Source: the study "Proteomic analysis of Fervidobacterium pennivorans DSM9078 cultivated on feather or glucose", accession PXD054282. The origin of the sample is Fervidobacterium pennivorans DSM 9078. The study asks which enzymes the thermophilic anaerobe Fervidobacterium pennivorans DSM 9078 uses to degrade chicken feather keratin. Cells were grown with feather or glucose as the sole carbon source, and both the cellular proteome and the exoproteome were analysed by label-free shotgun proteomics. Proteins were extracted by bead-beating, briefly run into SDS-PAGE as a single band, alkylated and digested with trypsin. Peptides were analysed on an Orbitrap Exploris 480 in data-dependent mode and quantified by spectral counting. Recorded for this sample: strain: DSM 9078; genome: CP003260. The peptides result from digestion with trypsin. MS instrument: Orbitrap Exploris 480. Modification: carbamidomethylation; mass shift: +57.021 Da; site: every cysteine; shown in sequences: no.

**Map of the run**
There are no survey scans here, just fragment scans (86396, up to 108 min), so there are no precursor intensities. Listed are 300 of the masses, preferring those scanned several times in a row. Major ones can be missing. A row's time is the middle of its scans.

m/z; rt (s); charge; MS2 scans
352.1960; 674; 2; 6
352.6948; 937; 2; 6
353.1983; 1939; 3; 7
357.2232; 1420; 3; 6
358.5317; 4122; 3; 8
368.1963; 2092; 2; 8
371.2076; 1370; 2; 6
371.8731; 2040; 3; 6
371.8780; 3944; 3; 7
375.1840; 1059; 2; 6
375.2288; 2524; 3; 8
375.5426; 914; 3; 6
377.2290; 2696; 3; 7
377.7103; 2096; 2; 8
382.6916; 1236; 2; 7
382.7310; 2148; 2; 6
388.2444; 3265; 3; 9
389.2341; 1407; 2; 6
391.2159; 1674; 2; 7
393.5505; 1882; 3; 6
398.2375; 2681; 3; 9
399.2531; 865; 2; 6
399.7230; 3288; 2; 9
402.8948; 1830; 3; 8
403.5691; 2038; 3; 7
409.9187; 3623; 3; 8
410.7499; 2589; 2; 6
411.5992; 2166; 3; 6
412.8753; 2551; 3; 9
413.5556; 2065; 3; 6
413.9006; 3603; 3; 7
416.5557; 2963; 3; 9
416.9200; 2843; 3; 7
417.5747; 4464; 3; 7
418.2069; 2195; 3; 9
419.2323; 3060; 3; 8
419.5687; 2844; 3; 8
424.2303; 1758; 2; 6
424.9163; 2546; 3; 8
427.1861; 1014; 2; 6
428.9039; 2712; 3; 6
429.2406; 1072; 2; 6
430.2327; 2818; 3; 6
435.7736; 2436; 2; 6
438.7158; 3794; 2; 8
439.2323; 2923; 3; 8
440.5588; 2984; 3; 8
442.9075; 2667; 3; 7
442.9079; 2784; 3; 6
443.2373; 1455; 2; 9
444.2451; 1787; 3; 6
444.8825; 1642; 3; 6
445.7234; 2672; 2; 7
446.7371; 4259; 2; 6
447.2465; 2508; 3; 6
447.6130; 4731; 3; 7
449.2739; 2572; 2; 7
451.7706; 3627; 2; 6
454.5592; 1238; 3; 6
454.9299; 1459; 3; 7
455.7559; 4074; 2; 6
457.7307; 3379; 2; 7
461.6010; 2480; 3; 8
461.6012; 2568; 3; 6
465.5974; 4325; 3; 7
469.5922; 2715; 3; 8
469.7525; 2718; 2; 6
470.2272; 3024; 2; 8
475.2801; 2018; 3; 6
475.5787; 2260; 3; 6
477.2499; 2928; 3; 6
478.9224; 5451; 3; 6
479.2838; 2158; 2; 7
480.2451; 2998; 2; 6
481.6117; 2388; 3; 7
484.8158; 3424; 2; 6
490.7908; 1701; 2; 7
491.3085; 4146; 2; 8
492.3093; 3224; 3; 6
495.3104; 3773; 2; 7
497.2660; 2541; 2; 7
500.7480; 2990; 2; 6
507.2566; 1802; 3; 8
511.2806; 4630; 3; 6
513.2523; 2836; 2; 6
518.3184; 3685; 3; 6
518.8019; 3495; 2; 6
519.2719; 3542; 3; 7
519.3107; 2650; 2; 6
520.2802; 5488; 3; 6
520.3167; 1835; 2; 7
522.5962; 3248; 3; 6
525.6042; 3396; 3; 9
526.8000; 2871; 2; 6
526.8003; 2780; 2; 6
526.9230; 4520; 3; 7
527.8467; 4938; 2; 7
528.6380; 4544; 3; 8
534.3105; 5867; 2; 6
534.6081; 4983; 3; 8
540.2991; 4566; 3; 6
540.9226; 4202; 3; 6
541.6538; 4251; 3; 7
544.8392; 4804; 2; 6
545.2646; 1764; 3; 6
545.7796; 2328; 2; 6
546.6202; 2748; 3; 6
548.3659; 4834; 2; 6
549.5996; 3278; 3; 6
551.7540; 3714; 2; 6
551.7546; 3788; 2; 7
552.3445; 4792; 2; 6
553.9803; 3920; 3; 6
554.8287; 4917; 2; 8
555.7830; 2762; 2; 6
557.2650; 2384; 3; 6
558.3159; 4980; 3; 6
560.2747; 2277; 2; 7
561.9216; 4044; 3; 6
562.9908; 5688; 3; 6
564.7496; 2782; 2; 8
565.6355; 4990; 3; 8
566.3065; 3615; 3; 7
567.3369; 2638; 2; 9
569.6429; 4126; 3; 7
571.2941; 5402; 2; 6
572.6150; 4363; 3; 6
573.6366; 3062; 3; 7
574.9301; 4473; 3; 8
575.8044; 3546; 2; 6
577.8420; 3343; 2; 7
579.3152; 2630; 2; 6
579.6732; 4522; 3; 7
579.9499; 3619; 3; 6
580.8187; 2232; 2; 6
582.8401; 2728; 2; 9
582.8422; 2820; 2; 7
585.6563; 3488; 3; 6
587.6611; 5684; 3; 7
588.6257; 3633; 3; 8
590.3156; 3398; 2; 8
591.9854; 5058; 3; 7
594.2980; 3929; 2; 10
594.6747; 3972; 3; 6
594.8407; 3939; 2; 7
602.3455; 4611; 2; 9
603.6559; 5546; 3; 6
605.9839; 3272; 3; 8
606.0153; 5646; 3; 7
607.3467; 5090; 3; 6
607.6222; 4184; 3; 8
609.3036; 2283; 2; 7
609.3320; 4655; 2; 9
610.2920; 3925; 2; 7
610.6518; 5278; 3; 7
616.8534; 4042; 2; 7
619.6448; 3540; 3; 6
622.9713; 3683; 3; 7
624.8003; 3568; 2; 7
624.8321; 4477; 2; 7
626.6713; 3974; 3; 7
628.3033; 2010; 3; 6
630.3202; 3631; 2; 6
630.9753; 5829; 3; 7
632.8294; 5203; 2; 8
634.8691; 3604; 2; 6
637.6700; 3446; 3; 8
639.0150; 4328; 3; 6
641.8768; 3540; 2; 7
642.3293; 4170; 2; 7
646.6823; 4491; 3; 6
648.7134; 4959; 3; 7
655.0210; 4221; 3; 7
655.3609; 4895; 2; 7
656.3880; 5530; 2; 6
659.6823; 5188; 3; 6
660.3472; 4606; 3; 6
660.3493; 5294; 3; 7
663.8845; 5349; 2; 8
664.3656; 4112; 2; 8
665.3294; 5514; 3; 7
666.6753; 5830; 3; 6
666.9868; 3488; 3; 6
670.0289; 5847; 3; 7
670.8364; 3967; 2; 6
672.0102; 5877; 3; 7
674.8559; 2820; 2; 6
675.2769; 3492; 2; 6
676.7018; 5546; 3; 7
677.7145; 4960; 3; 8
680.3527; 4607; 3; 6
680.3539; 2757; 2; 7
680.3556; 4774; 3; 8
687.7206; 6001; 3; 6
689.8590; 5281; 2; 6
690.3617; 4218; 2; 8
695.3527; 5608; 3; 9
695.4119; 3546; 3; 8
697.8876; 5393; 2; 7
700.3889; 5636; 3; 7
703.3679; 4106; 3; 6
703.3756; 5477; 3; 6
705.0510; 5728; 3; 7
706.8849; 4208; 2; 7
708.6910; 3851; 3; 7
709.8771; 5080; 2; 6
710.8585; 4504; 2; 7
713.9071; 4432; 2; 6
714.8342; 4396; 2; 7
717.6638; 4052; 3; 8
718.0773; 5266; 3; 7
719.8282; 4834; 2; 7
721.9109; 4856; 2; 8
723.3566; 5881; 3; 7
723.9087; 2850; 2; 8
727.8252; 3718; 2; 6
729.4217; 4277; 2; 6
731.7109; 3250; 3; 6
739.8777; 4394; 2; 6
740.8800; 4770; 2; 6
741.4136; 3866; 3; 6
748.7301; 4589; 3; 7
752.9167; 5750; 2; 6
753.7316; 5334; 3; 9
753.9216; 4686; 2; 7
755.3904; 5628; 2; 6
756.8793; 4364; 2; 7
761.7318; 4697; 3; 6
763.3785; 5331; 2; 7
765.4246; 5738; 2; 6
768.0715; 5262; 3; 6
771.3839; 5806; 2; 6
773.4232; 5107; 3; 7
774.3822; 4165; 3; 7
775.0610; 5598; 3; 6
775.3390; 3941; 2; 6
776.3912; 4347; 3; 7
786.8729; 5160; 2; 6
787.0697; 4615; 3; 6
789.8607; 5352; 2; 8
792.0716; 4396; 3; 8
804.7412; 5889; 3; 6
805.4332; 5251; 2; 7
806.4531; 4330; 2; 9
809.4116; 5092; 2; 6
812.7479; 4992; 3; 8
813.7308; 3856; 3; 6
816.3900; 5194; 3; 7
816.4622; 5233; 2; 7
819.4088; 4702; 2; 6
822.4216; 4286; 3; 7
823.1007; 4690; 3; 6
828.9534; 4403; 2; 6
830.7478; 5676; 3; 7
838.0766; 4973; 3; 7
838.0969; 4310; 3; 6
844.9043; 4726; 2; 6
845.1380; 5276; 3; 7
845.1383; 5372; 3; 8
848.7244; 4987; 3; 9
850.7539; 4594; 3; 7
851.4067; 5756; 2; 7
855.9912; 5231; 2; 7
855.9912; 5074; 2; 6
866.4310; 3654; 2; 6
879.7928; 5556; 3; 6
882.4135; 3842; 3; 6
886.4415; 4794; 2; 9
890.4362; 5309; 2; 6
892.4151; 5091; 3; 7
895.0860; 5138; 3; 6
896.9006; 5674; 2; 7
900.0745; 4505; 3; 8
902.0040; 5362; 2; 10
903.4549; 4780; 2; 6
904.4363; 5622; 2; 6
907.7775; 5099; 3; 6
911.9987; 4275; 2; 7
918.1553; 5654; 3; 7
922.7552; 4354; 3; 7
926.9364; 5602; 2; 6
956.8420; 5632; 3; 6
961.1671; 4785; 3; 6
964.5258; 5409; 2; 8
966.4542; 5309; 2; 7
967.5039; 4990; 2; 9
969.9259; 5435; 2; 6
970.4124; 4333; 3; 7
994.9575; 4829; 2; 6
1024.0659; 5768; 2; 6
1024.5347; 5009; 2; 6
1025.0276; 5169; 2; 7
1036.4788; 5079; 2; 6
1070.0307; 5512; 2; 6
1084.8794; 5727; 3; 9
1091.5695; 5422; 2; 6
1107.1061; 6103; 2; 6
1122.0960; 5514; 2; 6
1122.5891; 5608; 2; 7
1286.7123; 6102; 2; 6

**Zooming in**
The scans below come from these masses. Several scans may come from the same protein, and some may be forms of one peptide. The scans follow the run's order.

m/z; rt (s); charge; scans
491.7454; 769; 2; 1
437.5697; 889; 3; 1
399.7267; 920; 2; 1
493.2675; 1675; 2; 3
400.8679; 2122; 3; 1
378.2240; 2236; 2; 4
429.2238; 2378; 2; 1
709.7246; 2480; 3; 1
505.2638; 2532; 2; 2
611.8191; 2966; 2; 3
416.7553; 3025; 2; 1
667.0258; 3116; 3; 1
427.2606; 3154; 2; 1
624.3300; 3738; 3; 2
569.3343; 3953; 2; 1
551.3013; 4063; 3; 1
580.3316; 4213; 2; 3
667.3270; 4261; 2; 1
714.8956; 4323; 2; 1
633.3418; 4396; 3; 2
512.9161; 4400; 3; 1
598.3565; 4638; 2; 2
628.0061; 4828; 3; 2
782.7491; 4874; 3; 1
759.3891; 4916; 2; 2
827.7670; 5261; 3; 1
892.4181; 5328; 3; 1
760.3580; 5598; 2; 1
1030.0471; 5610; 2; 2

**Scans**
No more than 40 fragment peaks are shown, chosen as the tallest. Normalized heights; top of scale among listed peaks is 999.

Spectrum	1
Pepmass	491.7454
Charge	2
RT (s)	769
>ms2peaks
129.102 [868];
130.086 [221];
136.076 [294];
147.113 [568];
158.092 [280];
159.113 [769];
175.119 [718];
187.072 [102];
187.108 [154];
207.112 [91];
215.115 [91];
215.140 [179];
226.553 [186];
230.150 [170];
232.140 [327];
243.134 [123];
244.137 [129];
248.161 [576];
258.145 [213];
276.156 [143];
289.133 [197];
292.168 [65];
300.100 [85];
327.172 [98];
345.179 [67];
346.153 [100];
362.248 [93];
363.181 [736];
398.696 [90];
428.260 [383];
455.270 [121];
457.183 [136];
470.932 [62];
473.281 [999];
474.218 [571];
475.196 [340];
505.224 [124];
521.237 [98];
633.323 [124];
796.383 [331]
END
Call: SVYKNDEK
Confidence in the match: 0.99
Ions assigned:
y1-H2O	129.102
a2	159.113
y1	147.113
y6	796.383
Y immonium	136.076
y1-NH3	130.086
y2-H2O	258.145
b2	187.108
y2	276.156
y4	505.224
y5	633.323
YKND internal	521.237
y6^2	398.696

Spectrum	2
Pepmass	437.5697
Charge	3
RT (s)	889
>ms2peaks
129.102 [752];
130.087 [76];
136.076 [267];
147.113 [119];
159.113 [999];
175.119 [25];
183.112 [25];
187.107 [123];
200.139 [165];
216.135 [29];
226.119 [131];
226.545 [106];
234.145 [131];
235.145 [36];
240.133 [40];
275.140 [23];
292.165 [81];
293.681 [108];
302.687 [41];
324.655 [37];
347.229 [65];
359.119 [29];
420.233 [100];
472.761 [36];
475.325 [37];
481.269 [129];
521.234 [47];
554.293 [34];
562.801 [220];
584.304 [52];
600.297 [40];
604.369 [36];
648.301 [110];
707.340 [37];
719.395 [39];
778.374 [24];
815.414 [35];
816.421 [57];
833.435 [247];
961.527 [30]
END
Relative to scan 1, this peptide measures about 328.21 Da heavier. Recurring here: scan 1's b2 and y1. Shifted by that mass, divided by the ion's charge: that scan's y2 to 604.369 (y5 here), y4 to 833.435 (y7 here), y5 to 961.527 (y8 here), y6^2 to 562.801 (y9^2 here).
Call: SVYKNDEKLSK
Confidence in the match: 0.99
Ions assigned:
a2	159.113
y1-H2O	129.102
Y immonium	136.076
y7	833.435
y9^2	562.801
y2	234.145
y8^2	481.269
b2	187.107
y1	147.113
y5-H2O^2	293.681
YK internal	292.165
y1-NH3	130.087
y3	347.229
YKND internal	521.234
y5^2	302.687
y6	719.395
y4	475.325
b6	707.340
y8-NH3^2	472.761
y5	604.369
y9-NH3^2	554.293
y8	961.527
y2-H2O	216.135
NDE internal	359.119

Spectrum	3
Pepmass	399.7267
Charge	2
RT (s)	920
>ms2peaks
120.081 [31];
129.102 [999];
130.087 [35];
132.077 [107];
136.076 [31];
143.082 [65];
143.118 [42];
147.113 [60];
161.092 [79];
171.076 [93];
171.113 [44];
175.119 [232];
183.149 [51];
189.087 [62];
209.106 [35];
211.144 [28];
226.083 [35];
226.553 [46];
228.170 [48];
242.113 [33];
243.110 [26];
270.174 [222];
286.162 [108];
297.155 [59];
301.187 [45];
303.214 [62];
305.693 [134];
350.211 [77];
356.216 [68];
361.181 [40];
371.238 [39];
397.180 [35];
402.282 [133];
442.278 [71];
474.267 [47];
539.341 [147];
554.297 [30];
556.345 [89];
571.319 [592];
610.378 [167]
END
Call: no confident match

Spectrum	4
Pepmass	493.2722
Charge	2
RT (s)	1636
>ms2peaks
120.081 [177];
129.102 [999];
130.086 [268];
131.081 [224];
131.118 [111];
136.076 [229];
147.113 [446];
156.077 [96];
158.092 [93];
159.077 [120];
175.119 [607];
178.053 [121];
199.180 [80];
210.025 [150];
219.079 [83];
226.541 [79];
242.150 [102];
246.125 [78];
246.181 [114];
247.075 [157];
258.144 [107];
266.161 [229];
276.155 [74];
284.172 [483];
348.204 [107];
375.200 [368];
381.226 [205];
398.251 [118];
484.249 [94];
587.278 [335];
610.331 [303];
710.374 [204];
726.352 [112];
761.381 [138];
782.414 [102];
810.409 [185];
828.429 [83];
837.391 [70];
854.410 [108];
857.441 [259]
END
Call: KFGYTIEK
Confidence in the match: 0.70
Ions assigned:
y1-H2O	129.102
y1	147.113
y1-NH3	130.086
y7	857.441
Y immonium	136.076
b6	710.374
F immonium	120.081
y2-H2O	258.144
y2	276.155

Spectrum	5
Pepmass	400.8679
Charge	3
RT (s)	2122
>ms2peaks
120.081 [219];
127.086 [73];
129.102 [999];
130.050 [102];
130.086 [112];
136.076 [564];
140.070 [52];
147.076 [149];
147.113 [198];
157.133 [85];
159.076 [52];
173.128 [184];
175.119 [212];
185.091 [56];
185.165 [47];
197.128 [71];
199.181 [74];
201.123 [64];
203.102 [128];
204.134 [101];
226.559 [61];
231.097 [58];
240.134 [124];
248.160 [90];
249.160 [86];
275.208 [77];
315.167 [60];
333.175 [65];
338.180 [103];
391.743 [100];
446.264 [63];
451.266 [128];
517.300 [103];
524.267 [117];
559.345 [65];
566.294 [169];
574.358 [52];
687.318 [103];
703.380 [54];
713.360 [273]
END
Call: TEEKFDIYR
Confidence in the match: 0.99
Ions assigned:
Y immonium	136.076
y5	713.360
F immonium	120.081
y1	175.119
y4	566.294
y3	451.266
a2	203.102
y2	338.180
b2	231.097

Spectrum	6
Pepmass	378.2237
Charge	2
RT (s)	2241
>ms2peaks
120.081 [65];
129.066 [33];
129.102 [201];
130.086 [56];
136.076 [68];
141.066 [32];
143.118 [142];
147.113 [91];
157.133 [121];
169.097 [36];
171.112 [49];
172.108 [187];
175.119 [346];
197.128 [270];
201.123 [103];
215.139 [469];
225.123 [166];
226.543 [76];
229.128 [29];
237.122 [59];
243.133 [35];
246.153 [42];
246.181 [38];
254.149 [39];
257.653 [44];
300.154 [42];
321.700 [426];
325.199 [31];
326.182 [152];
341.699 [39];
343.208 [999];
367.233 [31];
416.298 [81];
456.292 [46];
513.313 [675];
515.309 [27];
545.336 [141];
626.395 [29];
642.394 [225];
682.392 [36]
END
Call: ELGLPAR
Confidence in the match: 0.99
Ions assigned:
y3	343.208
y5	513.313
a2	215.139
y1	175.119
b2-H2O	225.123
y3-NH3	326.182
LG-CO internal	143.118
LG internal	171.112
y4	456.292
y2	246.153
b3	300.154
PA internal	169.097
b2	243.133
y3-H2O	325.199
y6	626.395
y2-NH3	229.128

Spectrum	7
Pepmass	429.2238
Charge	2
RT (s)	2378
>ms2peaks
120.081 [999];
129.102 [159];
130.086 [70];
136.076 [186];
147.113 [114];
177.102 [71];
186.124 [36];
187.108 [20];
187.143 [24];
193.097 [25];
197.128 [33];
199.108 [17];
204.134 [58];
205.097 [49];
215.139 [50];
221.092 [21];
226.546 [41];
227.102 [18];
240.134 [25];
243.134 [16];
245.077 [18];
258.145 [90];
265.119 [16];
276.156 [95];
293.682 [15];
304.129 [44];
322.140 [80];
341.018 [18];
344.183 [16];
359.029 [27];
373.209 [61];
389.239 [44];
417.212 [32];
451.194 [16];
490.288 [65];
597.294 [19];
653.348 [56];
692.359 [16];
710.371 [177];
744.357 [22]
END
Call: FGYTIEK
Confidence in the match: 0.99
Ions assigned:
F immonium	120.081
Y immonium	136.076
y6	710.371
y1-H2O	129.102
y1	147.113
y2	276.156
y2-H2O	258.145
GYT internal	322.140
a2	177.102
y1-NH3	130.086
y4	490.288
y5	653.348
TI internal	215.139
b2	205.097
y3	389.239
GYT-H2O internal	304.129
TI-H2O internal	197.128
GY-CO internal	193.097
TI-CO internal	187.143
GY internal	221.092
b4-H2O	451.194
YT internal	265.119
IE internal	243.134
y6-H2O	692.359
TIE internal	344.183

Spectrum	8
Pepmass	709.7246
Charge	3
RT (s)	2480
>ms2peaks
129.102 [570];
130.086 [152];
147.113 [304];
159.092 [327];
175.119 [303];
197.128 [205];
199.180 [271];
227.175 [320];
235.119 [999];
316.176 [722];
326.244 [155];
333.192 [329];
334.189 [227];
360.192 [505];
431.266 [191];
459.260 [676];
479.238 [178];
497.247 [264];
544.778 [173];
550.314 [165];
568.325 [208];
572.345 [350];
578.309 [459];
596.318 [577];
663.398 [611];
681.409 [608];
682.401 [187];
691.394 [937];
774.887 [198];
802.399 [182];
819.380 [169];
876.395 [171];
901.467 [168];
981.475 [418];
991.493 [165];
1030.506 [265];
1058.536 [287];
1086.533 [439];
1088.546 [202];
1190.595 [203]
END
Call: KKIDITADIVEVNGRPCAK
Confidence in the match: 0.90
Ions assigned:
b2^2	129.102
y1	147.113
y9	1030.506
y7	802.399
y8	901.467
y1-NH3	130.086

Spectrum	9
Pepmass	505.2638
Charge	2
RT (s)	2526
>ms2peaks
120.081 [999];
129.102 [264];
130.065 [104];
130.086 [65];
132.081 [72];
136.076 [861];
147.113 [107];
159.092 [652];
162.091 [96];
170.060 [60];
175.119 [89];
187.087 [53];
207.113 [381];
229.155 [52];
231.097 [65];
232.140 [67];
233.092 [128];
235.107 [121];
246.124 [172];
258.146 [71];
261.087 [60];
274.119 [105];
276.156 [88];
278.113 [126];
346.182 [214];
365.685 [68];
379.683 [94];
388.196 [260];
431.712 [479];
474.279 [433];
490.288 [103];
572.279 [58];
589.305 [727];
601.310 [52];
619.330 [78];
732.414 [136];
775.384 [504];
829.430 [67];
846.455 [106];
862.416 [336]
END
Call: YNLETIEK
Confidence in the match: 0.98
Ions assigned:
Y immonium	136.076
y1-H2O	129.102
y6	732.414
b2	278.113
y1	147.113
y7	846.455
y4	490.288
y2	276.156
y5	619.330
y2-H2O	258.146
y7-NH3	829.430
y1-NH3	130.086
b2-NH3	261.087

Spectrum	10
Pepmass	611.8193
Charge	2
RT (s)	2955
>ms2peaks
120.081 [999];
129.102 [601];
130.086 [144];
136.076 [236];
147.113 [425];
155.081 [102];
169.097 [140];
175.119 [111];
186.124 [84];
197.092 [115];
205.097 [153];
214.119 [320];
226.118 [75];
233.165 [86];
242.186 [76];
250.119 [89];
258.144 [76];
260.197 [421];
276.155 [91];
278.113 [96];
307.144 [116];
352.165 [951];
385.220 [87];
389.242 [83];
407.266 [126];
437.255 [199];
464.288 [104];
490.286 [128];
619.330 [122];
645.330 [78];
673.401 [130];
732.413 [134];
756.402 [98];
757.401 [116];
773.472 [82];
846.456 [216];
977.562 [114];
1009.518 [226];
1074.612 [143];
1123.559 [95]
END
Compared with scan 9, the neutral mass is about 213.11 Da heavier. The peaks in common include that scan's y1, y2, y4, y5, y6 and y7.
Call: VNYNLETIEK
Confidence in the match: 0.99
Ions assigned:
y1-H2O	129.102
y1	147.113
b2	214.119
Y immonium	136.076
y8	1009.518
y7	846.456
y1-NH3	130.086
y6	732.413
y4	490.286
y5	619.330
b2-NH3	197.092
y9	1123.559
y2	276.155
a2	186.124
y3	389.242
y2-H2O	258.144

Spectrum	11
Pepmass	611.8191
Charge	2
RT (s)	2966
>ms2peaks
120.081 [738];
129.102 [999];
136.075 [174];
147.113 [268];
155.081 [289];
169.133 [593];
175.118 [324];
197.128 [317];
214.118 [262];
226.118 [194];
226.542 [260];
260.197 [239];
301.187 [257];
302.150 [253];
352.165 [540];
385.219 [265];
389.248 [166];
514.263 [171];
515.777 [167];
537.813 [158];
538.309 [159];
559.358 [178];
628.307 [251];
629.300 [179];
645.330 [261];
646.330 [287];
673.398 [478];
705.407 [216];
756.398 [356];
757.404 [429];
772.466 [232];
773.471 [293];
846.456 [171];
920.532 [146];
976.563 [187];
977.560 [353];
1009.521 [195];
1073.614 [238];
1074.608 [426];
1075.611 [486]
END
The same precursor as scan 10 and at about the same time. The peaks in common include scan 10's b2, y1, y7 and y8.
Call: VNYNLETIEK
Confidence in the match: 0.65
Ions assigned:
y1-H2O	129.102
y1	147.113
b2	214.118
y8	1009.521
Y immonium	136.075
y7	846.456

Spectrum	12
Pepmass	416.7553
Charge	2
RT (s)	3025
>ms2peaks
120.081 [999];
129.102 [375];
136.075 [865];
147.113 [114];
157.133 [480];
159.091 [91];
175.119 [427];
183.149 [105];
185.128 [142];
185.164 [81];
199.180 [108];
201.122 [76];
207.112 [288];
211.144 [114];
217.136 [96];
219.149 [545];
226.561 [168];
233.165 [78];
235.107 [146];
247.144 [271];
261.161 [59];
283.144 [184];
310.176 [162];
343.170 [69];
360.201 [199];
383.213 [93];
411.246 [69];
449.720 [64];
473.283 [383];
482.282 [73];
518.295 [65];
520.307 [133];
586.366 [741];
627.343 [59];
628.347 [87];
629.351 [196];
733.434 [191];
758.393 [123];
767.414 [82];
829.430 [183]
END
Call: VFLIANR
Confidence in the match: 0.99
Ions assigned:
F immonium	120.081
y5	586.366
a2	219.149
IA-CO internal	157.133
y1	175.119
y4	473.283
b2	247.144
y3	360.201
y6	733.434
IA internal	185.128
FL-CO internal	233.165
y3-NH3	343.170
FL internal	261.161

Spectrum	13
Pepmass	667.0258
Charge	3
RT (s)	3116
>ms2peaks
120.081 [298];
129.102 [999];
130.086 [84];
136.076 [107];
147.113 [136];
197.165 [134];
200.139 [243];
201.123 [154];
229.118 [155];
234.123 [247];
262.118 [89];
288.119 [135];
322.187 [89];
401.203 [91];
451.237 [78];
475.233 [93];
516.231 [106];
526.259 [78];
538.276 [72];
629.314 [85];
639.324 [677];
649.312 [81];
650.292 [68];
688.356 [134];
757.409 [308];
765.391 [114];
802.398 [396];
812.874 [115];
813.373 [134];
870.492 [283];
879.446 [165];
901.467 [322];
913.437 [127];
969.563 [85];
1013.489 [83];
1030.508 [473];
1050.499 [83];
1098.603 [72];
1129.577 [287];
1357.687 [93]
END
Against scan 8, this peptide measures about 128.10 Da lighter. Recurring here: scan 8's y1, y7, y8 and y9.
Call: KIDITADIVEVNGRPCAK
Confidence in the match: 0.99
Ions assigned:
y1-H2O	129.102
y9	1030.508
y7	802.398
y8	901.467
b7	757.409
y10	1129.577
b8	870.492
y2-H2O	200.139
y16^2	879.446
ID internal	229.118
y2-NH3	201.123
y1	147.113
TAD internal	288.119
y6	688.356
y14^2	765.391
y4	475.233
y12	1357.687
DITA internal	401.203
b9	969.563
y1-NH3	130.086
y9-NH3	1013.489
y8^2	451.237
b10	1098.603

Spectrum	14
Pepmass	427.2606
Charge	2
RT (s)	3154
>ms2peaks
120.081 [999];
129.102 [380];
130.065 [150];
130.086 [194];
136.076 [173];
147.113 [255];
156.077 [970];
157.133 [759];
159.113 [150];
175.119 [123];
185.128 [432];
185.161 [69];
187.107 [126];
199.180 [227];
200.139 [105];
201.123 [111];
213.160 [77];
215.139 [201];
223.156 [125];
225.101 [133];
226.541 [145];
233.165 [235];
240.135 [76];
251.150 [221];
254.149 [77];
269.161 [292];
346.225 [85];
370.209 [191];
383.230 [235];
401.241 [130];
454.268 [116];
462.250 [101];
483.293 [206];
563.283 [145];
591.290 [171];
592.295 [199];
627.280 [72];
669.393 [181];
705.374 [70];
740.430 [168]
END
Call: IASVLTIH
Confidence in the match: 0.99
Ions assigned:
y1	156.077
a2	157.133
b2	185.128
y2	269.161
y2-H2O	251.150
y4	483.293
y3	370.209
y6	669.393
y7	740.430
SVLT internal	401.241
b3-H2O	254.149

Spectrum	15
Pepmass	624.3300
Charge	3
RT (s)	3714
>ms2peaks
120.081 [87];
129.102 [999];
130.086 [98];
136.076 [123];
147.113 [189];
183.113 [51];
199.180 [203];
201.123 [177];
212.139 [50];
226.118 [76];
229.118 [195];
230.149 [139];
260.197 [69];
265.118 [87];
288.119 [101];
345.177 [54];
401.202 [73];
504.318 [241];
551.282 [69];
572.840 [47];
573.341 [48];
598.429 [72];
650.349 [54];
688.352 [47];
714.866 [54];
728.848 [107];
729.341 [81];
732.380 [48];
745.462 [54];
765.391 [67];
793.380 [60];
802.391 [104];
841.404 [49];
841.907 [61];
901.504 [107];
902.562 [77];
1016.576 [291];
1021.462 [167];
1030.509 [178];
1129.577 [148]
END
Against scan 13, this peptide measures about 128.09 Da lighter. Recurring here: scan 13's y1, y6, y7, y9, y10 and y14^2.
Call: IDITADIVEVNGRPCAK
Confidence in the match: 0.99
Ions assigned:
y1-H2O	129.102
b2	229.118
y1	147.113
y9	1030.509
a2	201.123
y10	1129.577
y7	802.391
TAD internal	288.119
y1-NH3	130.086
DITA internal	401.202
y14^2	765.391
y13^2	714.866
y6	688.352

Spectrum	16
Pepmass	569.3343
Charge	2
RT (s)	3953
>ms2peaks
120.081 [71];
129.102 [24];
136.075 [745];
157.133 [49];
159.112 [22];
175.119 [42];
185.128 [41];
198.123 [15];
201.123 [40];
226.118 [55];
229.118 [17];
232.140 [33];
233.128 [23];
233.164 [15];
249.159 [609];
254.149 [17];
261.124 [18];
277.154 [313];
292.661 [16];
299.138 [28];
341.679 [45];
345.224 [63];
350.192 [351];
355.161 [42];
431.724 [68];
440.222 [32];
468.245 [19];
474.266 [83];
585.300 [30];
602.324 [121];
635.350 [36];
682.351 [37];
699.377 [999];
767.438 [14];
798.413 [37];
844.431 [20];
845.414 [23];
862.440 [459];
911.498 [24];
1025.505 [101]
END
Against scan 14, this peptide measures about 284.15 Da heavier. Recurring here: that scan's b2. Moved by the same mass: scan 14's y1 to 440.222 (y4 here), y4 to 767.438 (y7 here).
Call: IASVLTIHNLG
Confidence in the match: 0.55
Ions assigned:
y5^2	277.154
a2	157.133
b2	185.128
y4	440.222
b3-H2O	254.149
y7	767.438

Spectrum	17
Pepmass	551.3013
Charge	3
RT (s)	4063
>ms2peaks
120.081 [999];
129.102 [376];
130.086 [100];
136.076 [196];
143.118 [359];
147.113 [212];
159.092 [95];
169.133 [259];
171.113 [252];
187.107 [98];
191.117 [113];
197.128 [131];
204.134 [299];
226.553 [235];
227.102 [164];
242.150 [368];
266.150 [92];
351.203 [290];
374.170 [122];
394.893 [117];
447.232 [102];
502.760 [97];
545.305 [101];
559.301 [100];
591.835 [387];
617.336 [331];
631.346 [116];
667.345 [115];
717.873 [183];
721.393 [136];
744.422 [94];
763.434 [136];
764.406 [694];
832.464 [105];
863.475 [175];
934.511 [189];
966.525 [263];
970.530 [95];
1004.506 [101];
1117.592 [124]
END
Call: VSEGISIPHLLTEEK
Confidence in the match: 0.60
Ions assigned:
y1-H2O	129.102
y8	966.525
y1	147.113
prec-H2O^3	545.305
y1-NH3	130.086
b2	187.107

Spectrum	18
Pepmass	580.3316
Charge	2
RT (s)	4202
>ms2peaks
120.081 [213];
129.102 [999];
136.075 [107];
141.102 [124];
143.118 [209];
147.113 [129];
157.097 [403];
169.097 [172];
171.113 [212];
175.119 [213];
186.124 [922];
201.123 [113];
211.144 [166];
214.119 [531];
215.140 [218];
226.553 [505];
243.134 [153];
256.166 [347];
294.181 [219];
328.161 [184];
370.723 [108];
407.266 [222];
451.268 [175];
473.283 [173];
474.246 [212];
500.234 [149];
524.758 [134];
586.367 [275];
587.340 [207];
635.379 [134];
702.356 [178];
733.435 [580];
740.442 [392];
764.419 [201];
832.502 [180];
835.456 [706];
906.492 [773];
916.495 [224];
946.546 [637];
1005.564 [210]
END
Relative to scan 12, the neutral mass is about 327.15 Da heavier. Shared peaks include scan 12's y1, y4, y5 and y6.
Call: NVNVFLIANR
Confidence in the match: 0.99
Ions assigned:
a2	186.124
y8	946.546
y6	733.435
b2	214.119
y5	586.367
y1	175.119
F immonium	120.081
b3	328.161
y7	832.502
y4	473.283
Apparently also in the isolation window: GVVAAEEVLFK (2+, m/z 581.33): y1 147.113, b2 157.097, b3 256.166, y2 294.181, y3 407.266, y5 635.379, y6 764.419, y7 835.456, y8 906.492, y9 1005.564

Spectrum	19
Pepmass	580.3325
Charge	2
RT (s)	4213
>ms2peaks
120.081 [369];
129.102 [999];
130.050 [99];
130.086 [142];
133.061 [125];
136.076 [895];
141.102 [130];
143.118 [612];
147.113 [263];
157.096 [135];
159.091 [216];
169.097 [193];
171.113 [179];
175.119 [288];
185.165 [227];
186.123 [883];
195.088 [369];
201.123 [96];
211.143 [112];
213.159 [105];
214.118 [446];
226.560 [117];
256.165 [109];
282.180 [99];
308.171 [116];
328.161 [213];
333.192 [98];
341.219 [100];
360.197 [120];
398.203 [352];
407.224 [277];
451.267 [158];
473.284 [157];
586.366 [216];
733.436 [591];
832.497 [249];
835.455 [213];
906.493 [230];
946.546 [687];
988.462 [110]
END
Same precursor as scan 18 and at about the same time. Recurring here: that scan's b2, b3, y1, y4, y5, y6, y7 and y8.
Call: NVNVFLIANR
Confidence in the match: 0.99
Ions assigned:
a2	186.123
y8	946.546
y6	733.436
b2	214.118
F immonium	120.081
y1	175.119
y7	832.497
y5	586.366
b3	328.161
y4	473.284
y3	360.197

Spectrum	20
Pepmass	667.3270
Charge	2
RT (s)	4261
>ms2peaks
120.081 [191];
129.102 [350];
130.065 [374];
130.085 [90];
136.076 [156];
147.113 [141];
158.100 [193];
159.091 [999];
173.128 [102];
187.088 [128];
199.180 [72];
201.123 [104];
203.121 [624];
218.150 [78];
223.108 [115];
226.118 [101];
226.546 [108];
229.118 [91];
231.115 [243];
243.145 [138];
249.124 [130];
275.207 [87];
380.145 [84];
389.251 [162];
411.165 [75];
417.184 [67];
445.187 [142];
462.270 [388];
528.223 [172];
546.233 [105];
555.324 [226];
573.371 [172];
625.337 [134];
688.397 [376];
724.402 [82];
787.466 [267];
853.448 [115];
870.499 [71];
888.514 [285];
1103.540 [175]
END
Call: MVSYEVYPFAK
Confidence in the match: 0.99
Ions assigned:
a2	203.121
y4	462.270
y1-H2O	129.102
b2	231.115
F immonium	120.081
y9	1103.540
Y immonium	136.076
y1	147.113
y5	625.337
y7	853.448
y2-NH3	201.123
y1-NH3	130.085
SYE internal	380.145
y6	724.402
y2	218.150

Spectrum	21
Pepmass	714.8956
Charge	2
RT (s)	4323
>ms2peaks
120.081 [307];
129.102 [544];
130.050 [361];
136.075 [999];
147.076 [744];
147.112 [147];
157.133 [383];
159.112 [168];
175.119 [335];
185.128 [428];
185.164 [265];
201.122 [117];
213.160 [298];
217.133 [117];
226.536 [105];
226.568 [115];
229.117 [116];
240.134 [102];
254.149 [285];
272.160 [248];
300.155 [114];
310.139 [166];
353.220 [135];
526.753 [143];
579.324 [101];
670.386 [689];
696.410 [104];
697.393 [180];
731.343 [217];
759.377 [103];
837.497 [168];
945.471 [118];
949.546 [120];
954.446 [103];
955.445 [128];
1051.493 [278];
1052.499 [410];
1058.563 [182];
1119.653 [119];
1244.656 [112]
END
Against scan 14, this peptide measures about 575.27 Da heavier. The peaks in common include that scan's b2. Moved by the same mass: scan 14's y1 to 731.343 (y6 here), y3 to 945.471 (y8 here), y4 to 1058.563 (y9 here), y6 to 1244.656 (y11 here).
Call: IASVLTIHNLGYQ
Confidence in the match: 0.99
Ions assigned:
Y immonium	136.075
y1	147.076
b2	185.128
a2	157.133
y1-NH3	130.050
VL internal	213.160
b3-H2O	254.149
VL-CO internal	185.164
b3	272.160
y6	731.343
y9	1058.563
y2	310.139
b4-H2O	353.220
b9	949.546
b11	1119.653
y8	945.471
y11	1244.656
y10^2	579.324

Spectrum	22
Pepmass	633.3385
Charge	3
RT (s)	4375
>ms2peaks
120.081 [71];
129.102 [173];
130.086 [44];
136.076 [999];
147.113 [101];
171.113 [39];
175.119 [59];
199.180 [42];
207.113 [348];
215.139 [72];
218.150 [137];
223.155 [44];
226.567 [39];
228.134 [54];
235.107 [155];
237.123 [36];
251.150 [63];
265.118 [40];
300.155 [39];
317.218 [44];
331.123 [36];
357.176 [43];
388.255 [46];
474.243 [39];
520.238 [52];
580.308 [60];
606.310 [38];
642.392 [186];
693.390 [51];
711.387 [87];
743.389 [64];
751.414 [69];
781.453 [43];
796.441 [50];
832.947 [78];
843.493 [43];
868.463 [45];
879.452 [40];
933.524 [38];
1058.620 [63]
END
Call: ELGLPARDVPMIGM(ox)INR
Confidence in the match: 0.60
Alternative assignments: ELGLPARDVPM(ox)IGMINR - 0.25
The doubt is over which residue is modified.
Ions assigned, taking the likeliest candidate:
y13-CH4SO^2	711.387
a2	215.139
y13^2	743.389
y1	175.119
b3	300.155
y8^2	474.243

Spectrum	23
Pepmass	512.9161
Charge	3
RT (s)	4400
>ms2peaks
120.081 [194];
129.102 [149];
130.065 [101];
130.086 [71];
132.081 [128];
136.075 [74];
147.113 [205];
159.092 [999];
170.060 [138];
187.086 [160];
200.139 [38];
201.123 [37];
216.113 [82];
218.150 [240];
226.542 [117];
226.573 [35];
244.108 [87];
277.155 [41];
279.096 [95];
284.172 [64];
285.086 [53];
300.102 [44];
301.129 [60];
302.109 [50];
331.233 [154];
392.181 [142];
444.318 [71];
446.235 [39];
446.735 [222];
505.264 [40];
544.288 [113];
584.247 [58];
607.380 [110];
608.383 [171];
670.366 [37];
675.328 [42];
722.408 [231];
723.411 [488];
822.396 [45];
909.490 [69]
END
Call: QGMAVDIFMPYHK
Confidence in the match: 0.90
Ions assigned:
y1	147.113
F immonium	120.081
y1-H2O	129.102
y4	544.288
Y immonium	136.075
y1-NH3	130.086
y2	284.172
b6-H2O	584.247
y6	822.396
b3-NH3	300.102
y5	675.328
Apparently also in the isolation window: GGWDYLLAK (2+, m/z 511.77): y2 218.150, b3 301.129, y3 331.233, y4 444.318, y5 607.380, y6 722.408

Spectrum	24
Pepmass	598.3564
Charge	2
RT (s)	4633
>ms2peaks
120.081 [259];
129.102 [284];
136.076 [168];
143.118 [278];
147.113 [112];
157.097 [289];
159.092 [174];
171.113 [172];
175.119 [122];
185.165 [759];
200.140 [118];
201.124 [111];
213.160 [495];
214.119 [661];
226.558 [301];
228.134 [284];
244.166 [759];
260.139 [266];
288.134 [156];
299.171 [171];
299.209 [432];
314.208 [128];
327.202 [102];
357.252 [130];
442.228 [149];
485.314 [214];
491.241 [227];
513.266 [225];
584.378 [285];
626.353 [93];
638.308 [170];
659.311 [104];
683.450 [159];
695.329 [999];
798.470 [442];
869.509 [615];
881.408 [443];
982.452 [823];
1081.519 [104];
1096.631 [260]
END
Call: VGGLADVVGALPK
Confidence in the match: 0.99
Ions assigned:
y2	244.166
b3	214.119
y9	869.509
y8	798.470
a4	299.209
b2	157.097
y6	584.378
a2	129.102
GGL internal	228.134
y12	1096.631
b6	513.266
y5	485.314
GGLA internal	299.171
y7	683.450
y3	357.252
y1	147.113
b4	327.202
Apparently also in the isolation window: IVTWGFGAMGR (2+, m/z 597.81): y1 175.119, b2 213.160, b3 314.208, y5 491.241, y6 638.308, y7 695.329, y8 881.408, y9 982.452, y10 1081.519

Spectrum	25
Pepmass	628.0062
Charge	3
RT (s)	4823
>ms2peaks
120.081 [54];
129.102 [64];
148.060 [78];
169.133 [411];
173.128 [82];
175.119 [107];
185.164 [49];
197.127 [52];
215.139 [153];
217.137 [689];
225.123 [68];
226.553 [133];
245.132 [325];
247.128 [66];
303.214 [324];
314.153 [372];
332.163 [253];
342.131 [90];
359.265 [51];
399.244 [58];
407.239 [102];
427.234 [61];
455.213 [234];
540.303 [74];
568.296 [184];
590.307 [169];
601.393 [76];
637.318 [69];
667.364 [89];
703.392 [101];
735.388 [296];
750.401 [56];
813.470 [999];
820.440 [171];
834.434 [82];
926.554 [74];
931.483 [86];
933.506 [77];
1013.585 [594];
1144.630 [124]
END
Call: ELGLPARDVPMIGMINR
Confidence in the match: 0.90
Ions assigned:
y13^2	735.388
y15^2	820.440
y5	590.307
a2	215.139
y1	175.119
y6	703.392
y8	931.483
y7	834.434
b9-H2O	933.506
b2-H2O	225.123

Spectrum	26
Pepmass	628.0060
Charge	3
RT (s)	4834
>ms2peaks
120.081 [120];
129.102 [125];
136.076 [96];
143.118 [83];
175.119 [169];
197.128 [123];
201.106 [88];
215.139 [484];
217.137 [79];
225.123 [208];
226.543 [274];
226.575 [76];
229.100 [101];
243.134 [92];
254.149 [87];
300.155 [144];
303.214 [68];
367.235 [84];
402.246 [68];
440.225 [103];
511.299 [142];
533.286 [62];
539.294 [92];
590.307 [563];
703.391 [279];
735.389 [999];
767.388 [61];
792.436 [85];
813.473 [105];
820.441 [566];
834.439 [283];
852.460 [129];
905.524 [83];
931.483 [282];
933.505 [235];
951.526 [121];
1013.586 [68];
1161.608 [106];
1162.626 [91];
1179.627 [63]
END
Same precursor as scan 25 and at about the same time. Recurring here: scan 25's y1, y5, y6, y7, y8, y13^2 and y15^2.
Call: ELGLPARDVPMIGMINR
Confidence in the match: 0.99
Ions assigned:
y13^2	735.389
y15^2	820.441
y5	590.307
a2	215.139
y7	834.439
y8	931.483
y6	703.391
b2-H2O	225.123
y1	175.119
b3	300.155
b8	852.460
VP internal	197.128
b9	951.526
b11-H2O	1161.608
PARD internal	440.225
PM internal	229.100
b2	243.134
PARDV internal	539.294
PM-CO internal	201.106
y3	402.246
b11	1179.627
y4	533.286

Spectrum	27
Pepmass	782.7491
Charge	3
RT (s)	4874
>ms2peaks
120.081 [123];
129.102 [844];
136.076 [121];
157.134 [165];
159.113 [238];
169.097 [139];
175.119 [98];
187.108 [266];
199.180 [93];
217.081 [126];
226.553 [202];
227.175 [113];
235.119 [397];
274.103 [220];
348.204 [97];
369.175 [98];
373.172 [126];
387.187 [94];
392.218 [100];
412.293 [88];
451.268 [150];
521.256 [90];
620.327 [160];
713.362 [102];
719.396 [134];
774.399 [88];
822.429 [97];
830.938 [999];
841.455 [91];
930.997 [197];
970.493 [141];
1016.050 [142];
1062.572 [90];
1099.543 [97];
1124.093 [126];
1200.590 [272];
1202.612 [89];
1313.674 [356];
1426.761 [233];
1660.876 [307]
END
Compared with scan 5, this peptide measures about 1145.64 Da heavier. Recurring here: scan 5's y1, y3 and y5.
Call: VSEGISIPHLLTEEKFDIYR
Confidence in the match: 0.99
Ions assigned:
y13^2	830.938
PH internal	235.119
y10	1313.674
y13	1660.876
y9	1200.590
b2	187.108
a2	159.113
y11	1426.761
SEG internal	274.103
y15^2	930.997
y3	451.268
y17^2	1016.050
y7	970.493
b2-H2O	169.097
y19^2	1124.093
SE internal	217.081
b4	373.172
F immonium	120.081
Y immonium	136.076
LL internal	227.175
y5	713.362
EEK-H2O internal	369.175
y1	175.119
IPH internal	348.204
y13-NH3^2	822.429
y8	1099.543
EEK internal	387.187
LL-CO internal	199.180
y6	841.455

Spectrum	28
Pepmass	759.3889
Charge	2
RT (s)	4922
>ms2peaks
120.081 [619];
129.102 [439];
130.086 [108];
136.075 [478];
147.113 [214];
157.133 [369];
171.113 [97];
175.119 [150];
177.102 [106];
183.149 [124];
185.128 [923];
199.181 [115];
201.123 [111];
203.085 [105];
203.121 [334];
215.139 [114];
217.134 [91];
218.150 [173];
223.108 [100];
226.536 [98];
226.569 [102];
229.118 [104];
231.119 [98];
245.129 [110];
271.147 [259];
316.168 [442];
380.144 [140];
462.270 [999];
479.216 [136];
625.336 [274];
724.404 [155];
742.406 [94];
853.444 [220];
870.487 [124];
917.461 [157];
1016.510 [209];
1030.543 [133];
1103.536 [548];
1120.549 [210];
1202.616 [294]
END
Compared with scan 20, the neutral mass is about 184.12 Da heavier. Shared peaks include that scan's y1, y2, y4, y5, y6, y7 and y9.
Call: IAMVSYEVYPFAK
Confidence in the match: 0.99
Ions assigned:
y4	462.270
b2	185.128
F immonium	120.081
y9	1103.536
Y immonium	136.075
b3	316.168
y1-H2O	129.102
a2	157.133
y10	1202.616
y5	625.336
y7	853.444
y1	147.113
y8	1016.510
y2	218.150
y6	724.404
SYE internal	380.144
VSYE internal	479.216
y2-NH3	201.123
PF internal	245.129
y1-NH3	130.086
AM internal	203.085
EV internal	229.118
PF-CO internal	217.134

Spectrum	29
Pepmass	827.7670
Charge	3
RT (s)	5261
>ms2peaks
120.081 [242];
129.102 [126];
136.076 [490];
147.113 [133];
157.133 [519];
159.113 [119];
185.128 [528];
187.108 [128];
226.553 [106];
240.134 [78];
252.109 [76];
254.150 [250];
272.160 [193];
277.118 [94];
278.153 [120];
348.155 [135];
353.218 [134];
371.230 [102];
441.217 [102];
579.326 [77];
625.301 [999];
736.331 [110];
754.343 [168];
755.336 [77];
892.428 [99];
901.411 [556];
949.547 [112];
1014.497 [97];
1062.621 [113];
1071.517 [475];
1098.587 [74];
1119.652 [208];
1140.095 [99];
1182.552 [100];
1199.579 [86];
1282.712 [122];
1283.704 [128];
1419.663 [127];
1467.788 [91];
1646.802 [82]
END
Compared with scan 21, this peptide measures about 1052.50 Da heavier. Recurring here: that scan's b2, b3, b9 and b11. Moved by the same mass: scan 21's y1 to 1199.579 (y10 here).
Call: IASVLTIHNLGYQGIFEPSYMK
Confidence in the match: 0.99
Ions assigned:
y5	625.301
y7	901.411
b2	185.128
a2	157.133
Y immonium	136.076
y9	1071.517
b3-H2O	254.150
F immonium	120.081
b11	1119.652
b3	272.160
y6	754.343
PSY internal	348.155
b4-H2O	353.218
y1	147.113
SV internal	187.108
y12	1419.663
y1-H2O	129.102
b12	1282.712
y2	278.153
SV-CO internal	159.113
b10	1062.621
b9	949.547
y6-H2O	736.331
y3	441.217
b4	371.230
y10-NH3	1182.552
y15^2	892.428
y8	1014.497
FE internal	277.118
b14	1467.788
y10	1199.579
y14	1646.802
HN internal	252.109

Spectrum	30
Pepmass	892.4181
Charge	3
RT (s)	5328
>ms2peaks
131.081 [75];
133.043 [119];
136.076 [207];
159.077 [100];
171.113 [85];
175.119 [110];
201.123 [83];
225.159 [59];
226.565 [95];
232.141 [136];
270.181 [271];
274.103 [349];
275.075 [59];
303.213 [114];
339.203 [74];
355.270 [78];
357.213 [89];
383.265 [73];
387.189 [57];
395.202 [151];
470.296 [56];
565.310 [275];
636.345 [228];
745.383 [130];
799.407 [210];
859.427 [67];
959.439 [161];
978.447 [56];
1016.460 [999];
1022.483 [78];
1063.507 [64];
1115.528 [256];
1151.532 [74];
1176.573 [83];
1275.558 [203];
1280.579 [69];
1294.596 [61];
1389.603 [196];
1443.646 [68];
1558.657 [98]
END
Call: SADLYGILNGIDYEEYNPETDKR
Confidence in the match: 0.99
Ions assigned:
b3	274.103
Y immonium	136.076
y6	745.383
y2	303.213
y1	175.119
b2	159.077
y12	1558.657
y8	1022.483
a2	131.081
y9	1151.532
y10	1280.579
y11	1443.646
y7	859.427
y18^2	1063.507
y22^2	1294.596
b4	387.189
y16^2	978.447

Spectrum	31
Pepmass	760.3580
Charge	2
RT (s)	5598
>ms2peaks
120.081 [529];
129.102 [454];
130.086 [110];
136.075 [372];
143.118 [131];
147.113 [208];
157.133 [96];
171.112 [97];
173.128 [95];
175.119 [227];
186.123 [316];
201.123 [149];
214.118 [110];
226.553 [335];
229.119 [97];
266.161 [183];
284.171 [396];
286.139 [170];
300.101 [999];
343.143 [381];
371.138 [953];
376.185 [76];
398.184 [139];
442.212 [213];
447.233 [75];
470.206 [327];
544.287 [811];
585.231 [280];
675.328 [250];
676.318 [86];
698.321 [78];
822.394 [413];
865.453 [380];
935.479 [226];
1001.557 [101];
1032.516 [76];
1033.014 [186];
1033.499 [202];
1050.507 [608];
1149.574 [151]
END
Compared with scan 23, this peptide measures about 17.03 Da lighter. Shared peaks include that scan's y1, y2, y4, y5 and y6.
Call: (pyro)-QGMAVDIFMPYHK
Confidence in the match: 0.99
Ions assigned:
b3	300.101
b4	371.138
y4	544.287
y8	1050.507
F immonium	120.081
y1-H2O	129.102
y6	822.394
y2	284.171
a4	343.143
Y immonium	136.075
b5	470.206
b6	585.231
y5	675.328
y7	935.479
a5	442.212
y1	147.113
y2-H2O	266.161
AVD internal	286.139
y9	1149.574
DI-CO internal	201.123
PYH internal	398.184
AV-CO internal	143.118
y1-NH3	130.086
AV internal	171.112
DI internal	229.119
b7	698.321
DIF internal	376.185
y3	447.233

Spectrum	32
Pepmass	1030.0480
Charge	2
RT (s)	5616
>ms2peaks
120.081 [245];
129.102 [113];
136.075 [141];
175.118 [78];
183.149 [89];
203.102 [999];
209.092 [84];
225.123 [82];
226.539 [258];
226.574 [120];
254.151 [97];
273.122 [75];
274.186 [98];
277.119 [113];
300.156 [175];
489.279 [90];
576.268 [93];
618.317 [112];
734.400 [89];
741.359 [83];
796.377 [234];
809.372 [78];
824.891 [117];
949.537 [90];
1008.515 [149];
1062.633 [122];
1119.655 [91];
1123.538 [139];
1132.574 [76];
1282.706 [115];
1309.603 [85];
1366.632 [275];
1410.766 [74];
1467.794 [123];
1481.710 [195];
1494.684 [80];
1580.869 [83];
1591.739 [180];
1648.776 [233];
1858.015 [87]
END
Relative to scan 29, this peptide measures about 422.20 Da lighter. The peaks in common include that scan's b9, b10, b11, b12 and b14. Shifted by that mass: that scan's y5 to 203.102 (y2 here).
Call: IASVLTIHNLGYQGIFEPS
Confidence in the match: 0.90
Ions assigned:
y2	203.102
F immonium	120.081
Y immonium	136.075
b14	1467.794
b10	1062.633
b12	1282.706
b3-H2O	254.151
b11	1119.655
b9	949.537
b14^2	734.400
b15	1580.869
b13	1410.766

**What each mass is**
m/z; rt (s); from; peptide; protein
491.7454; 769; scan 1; SVYKNDEK; glgA
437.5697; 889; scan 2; SVYKNDEKLSK; glgA
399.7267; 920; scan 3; no label; -
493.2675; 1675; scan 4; KFGYTIEK (uncertain); glgA, if the peptide is right
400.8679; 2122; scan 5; TEEKFDIYR; glgA
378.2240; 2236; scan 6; ELGLPAR; glgA
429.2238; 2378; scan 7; FGYTIEK; glgA
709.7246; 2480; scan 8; KKIDITADIVEVNGRPCAK; nicotinate phosphoribosyltransferase (H9UCE9)
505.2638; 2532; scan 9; YNLETIEK; glgA
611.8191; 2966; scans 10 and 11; VNYNLETIEK; glgA
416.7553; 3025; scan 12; VFLIANR; glgA
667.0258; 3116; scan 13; KIDITADIVEVNGRPCAK; nicotinate phosphoribosyltransferase (H9UCE9)
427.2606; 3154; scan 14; IASVLTIH; glgA
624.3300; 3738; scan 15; IDITADIVEVNGRPCAK; nicotinate phosphoribosyltransferase (H9UCE9)
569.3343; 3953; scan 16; IASVLTIHNLG (uncertain); glgA, if the peptide is right
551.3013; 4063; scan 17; VSEGISIPHLLTEEK (uncertain); glgA, if the peptide is right
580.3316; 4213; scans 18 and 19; NVNVFLIANR; glgA
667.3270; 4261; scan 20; MVSYEVYPFAK; glgA
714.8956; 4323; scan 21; IASVLTIHNLGYQ; glgA
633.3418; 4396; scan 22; ELGLPARDVPMIGM(ox)INR (site uncertain); glgA
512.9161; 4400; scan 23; QGMAVDIFMPYHK; glgA
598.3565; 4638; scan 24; VGGLADVVGALPK; glgA
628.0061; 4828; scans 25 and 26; ELGLPARDVPMIGMINR; glgA
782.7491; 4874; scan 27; VSEGISIPHLLTEEKFDIYR; glgA
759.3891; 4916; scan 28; IAMVSYEVYPFAK; glgA
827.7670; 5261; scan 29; IASVLTIHNLGYQGIFEPSYMK; glgA
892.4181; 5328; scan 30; SADLYGILNGIDYEEYNPETDKR; glgA
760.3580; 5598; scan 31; (pyro)-QGMAVDIFMPYHK; glgA
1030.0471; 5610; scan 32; IASVLTIHNLGYQGIFEPS; glgA

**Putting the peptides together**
- Scans 1, 2, 5, 6, 7, 9, 10, 12, 14, 18, 19, 20, 21, 22, 23, 24, 25, 26, 27, 28, 29, 30, 31 and 32: 20 peptides of Glycogen synthase (glgA, H9UAQ9). These scans cover residues 3-28, 33-45, 54-80, 88-97, 152-184, 245-267, 270-279 and 290-306 of its 484 residues. Scans 4, 11, 16 and 17 may belong here too.
- Scans 8, 13 and 15: 3 peptides of nicotinate phosphoribosyltransferase (Ferpe_1087, H9UCE9). These scans cover residues 399-417 of its 438 residues.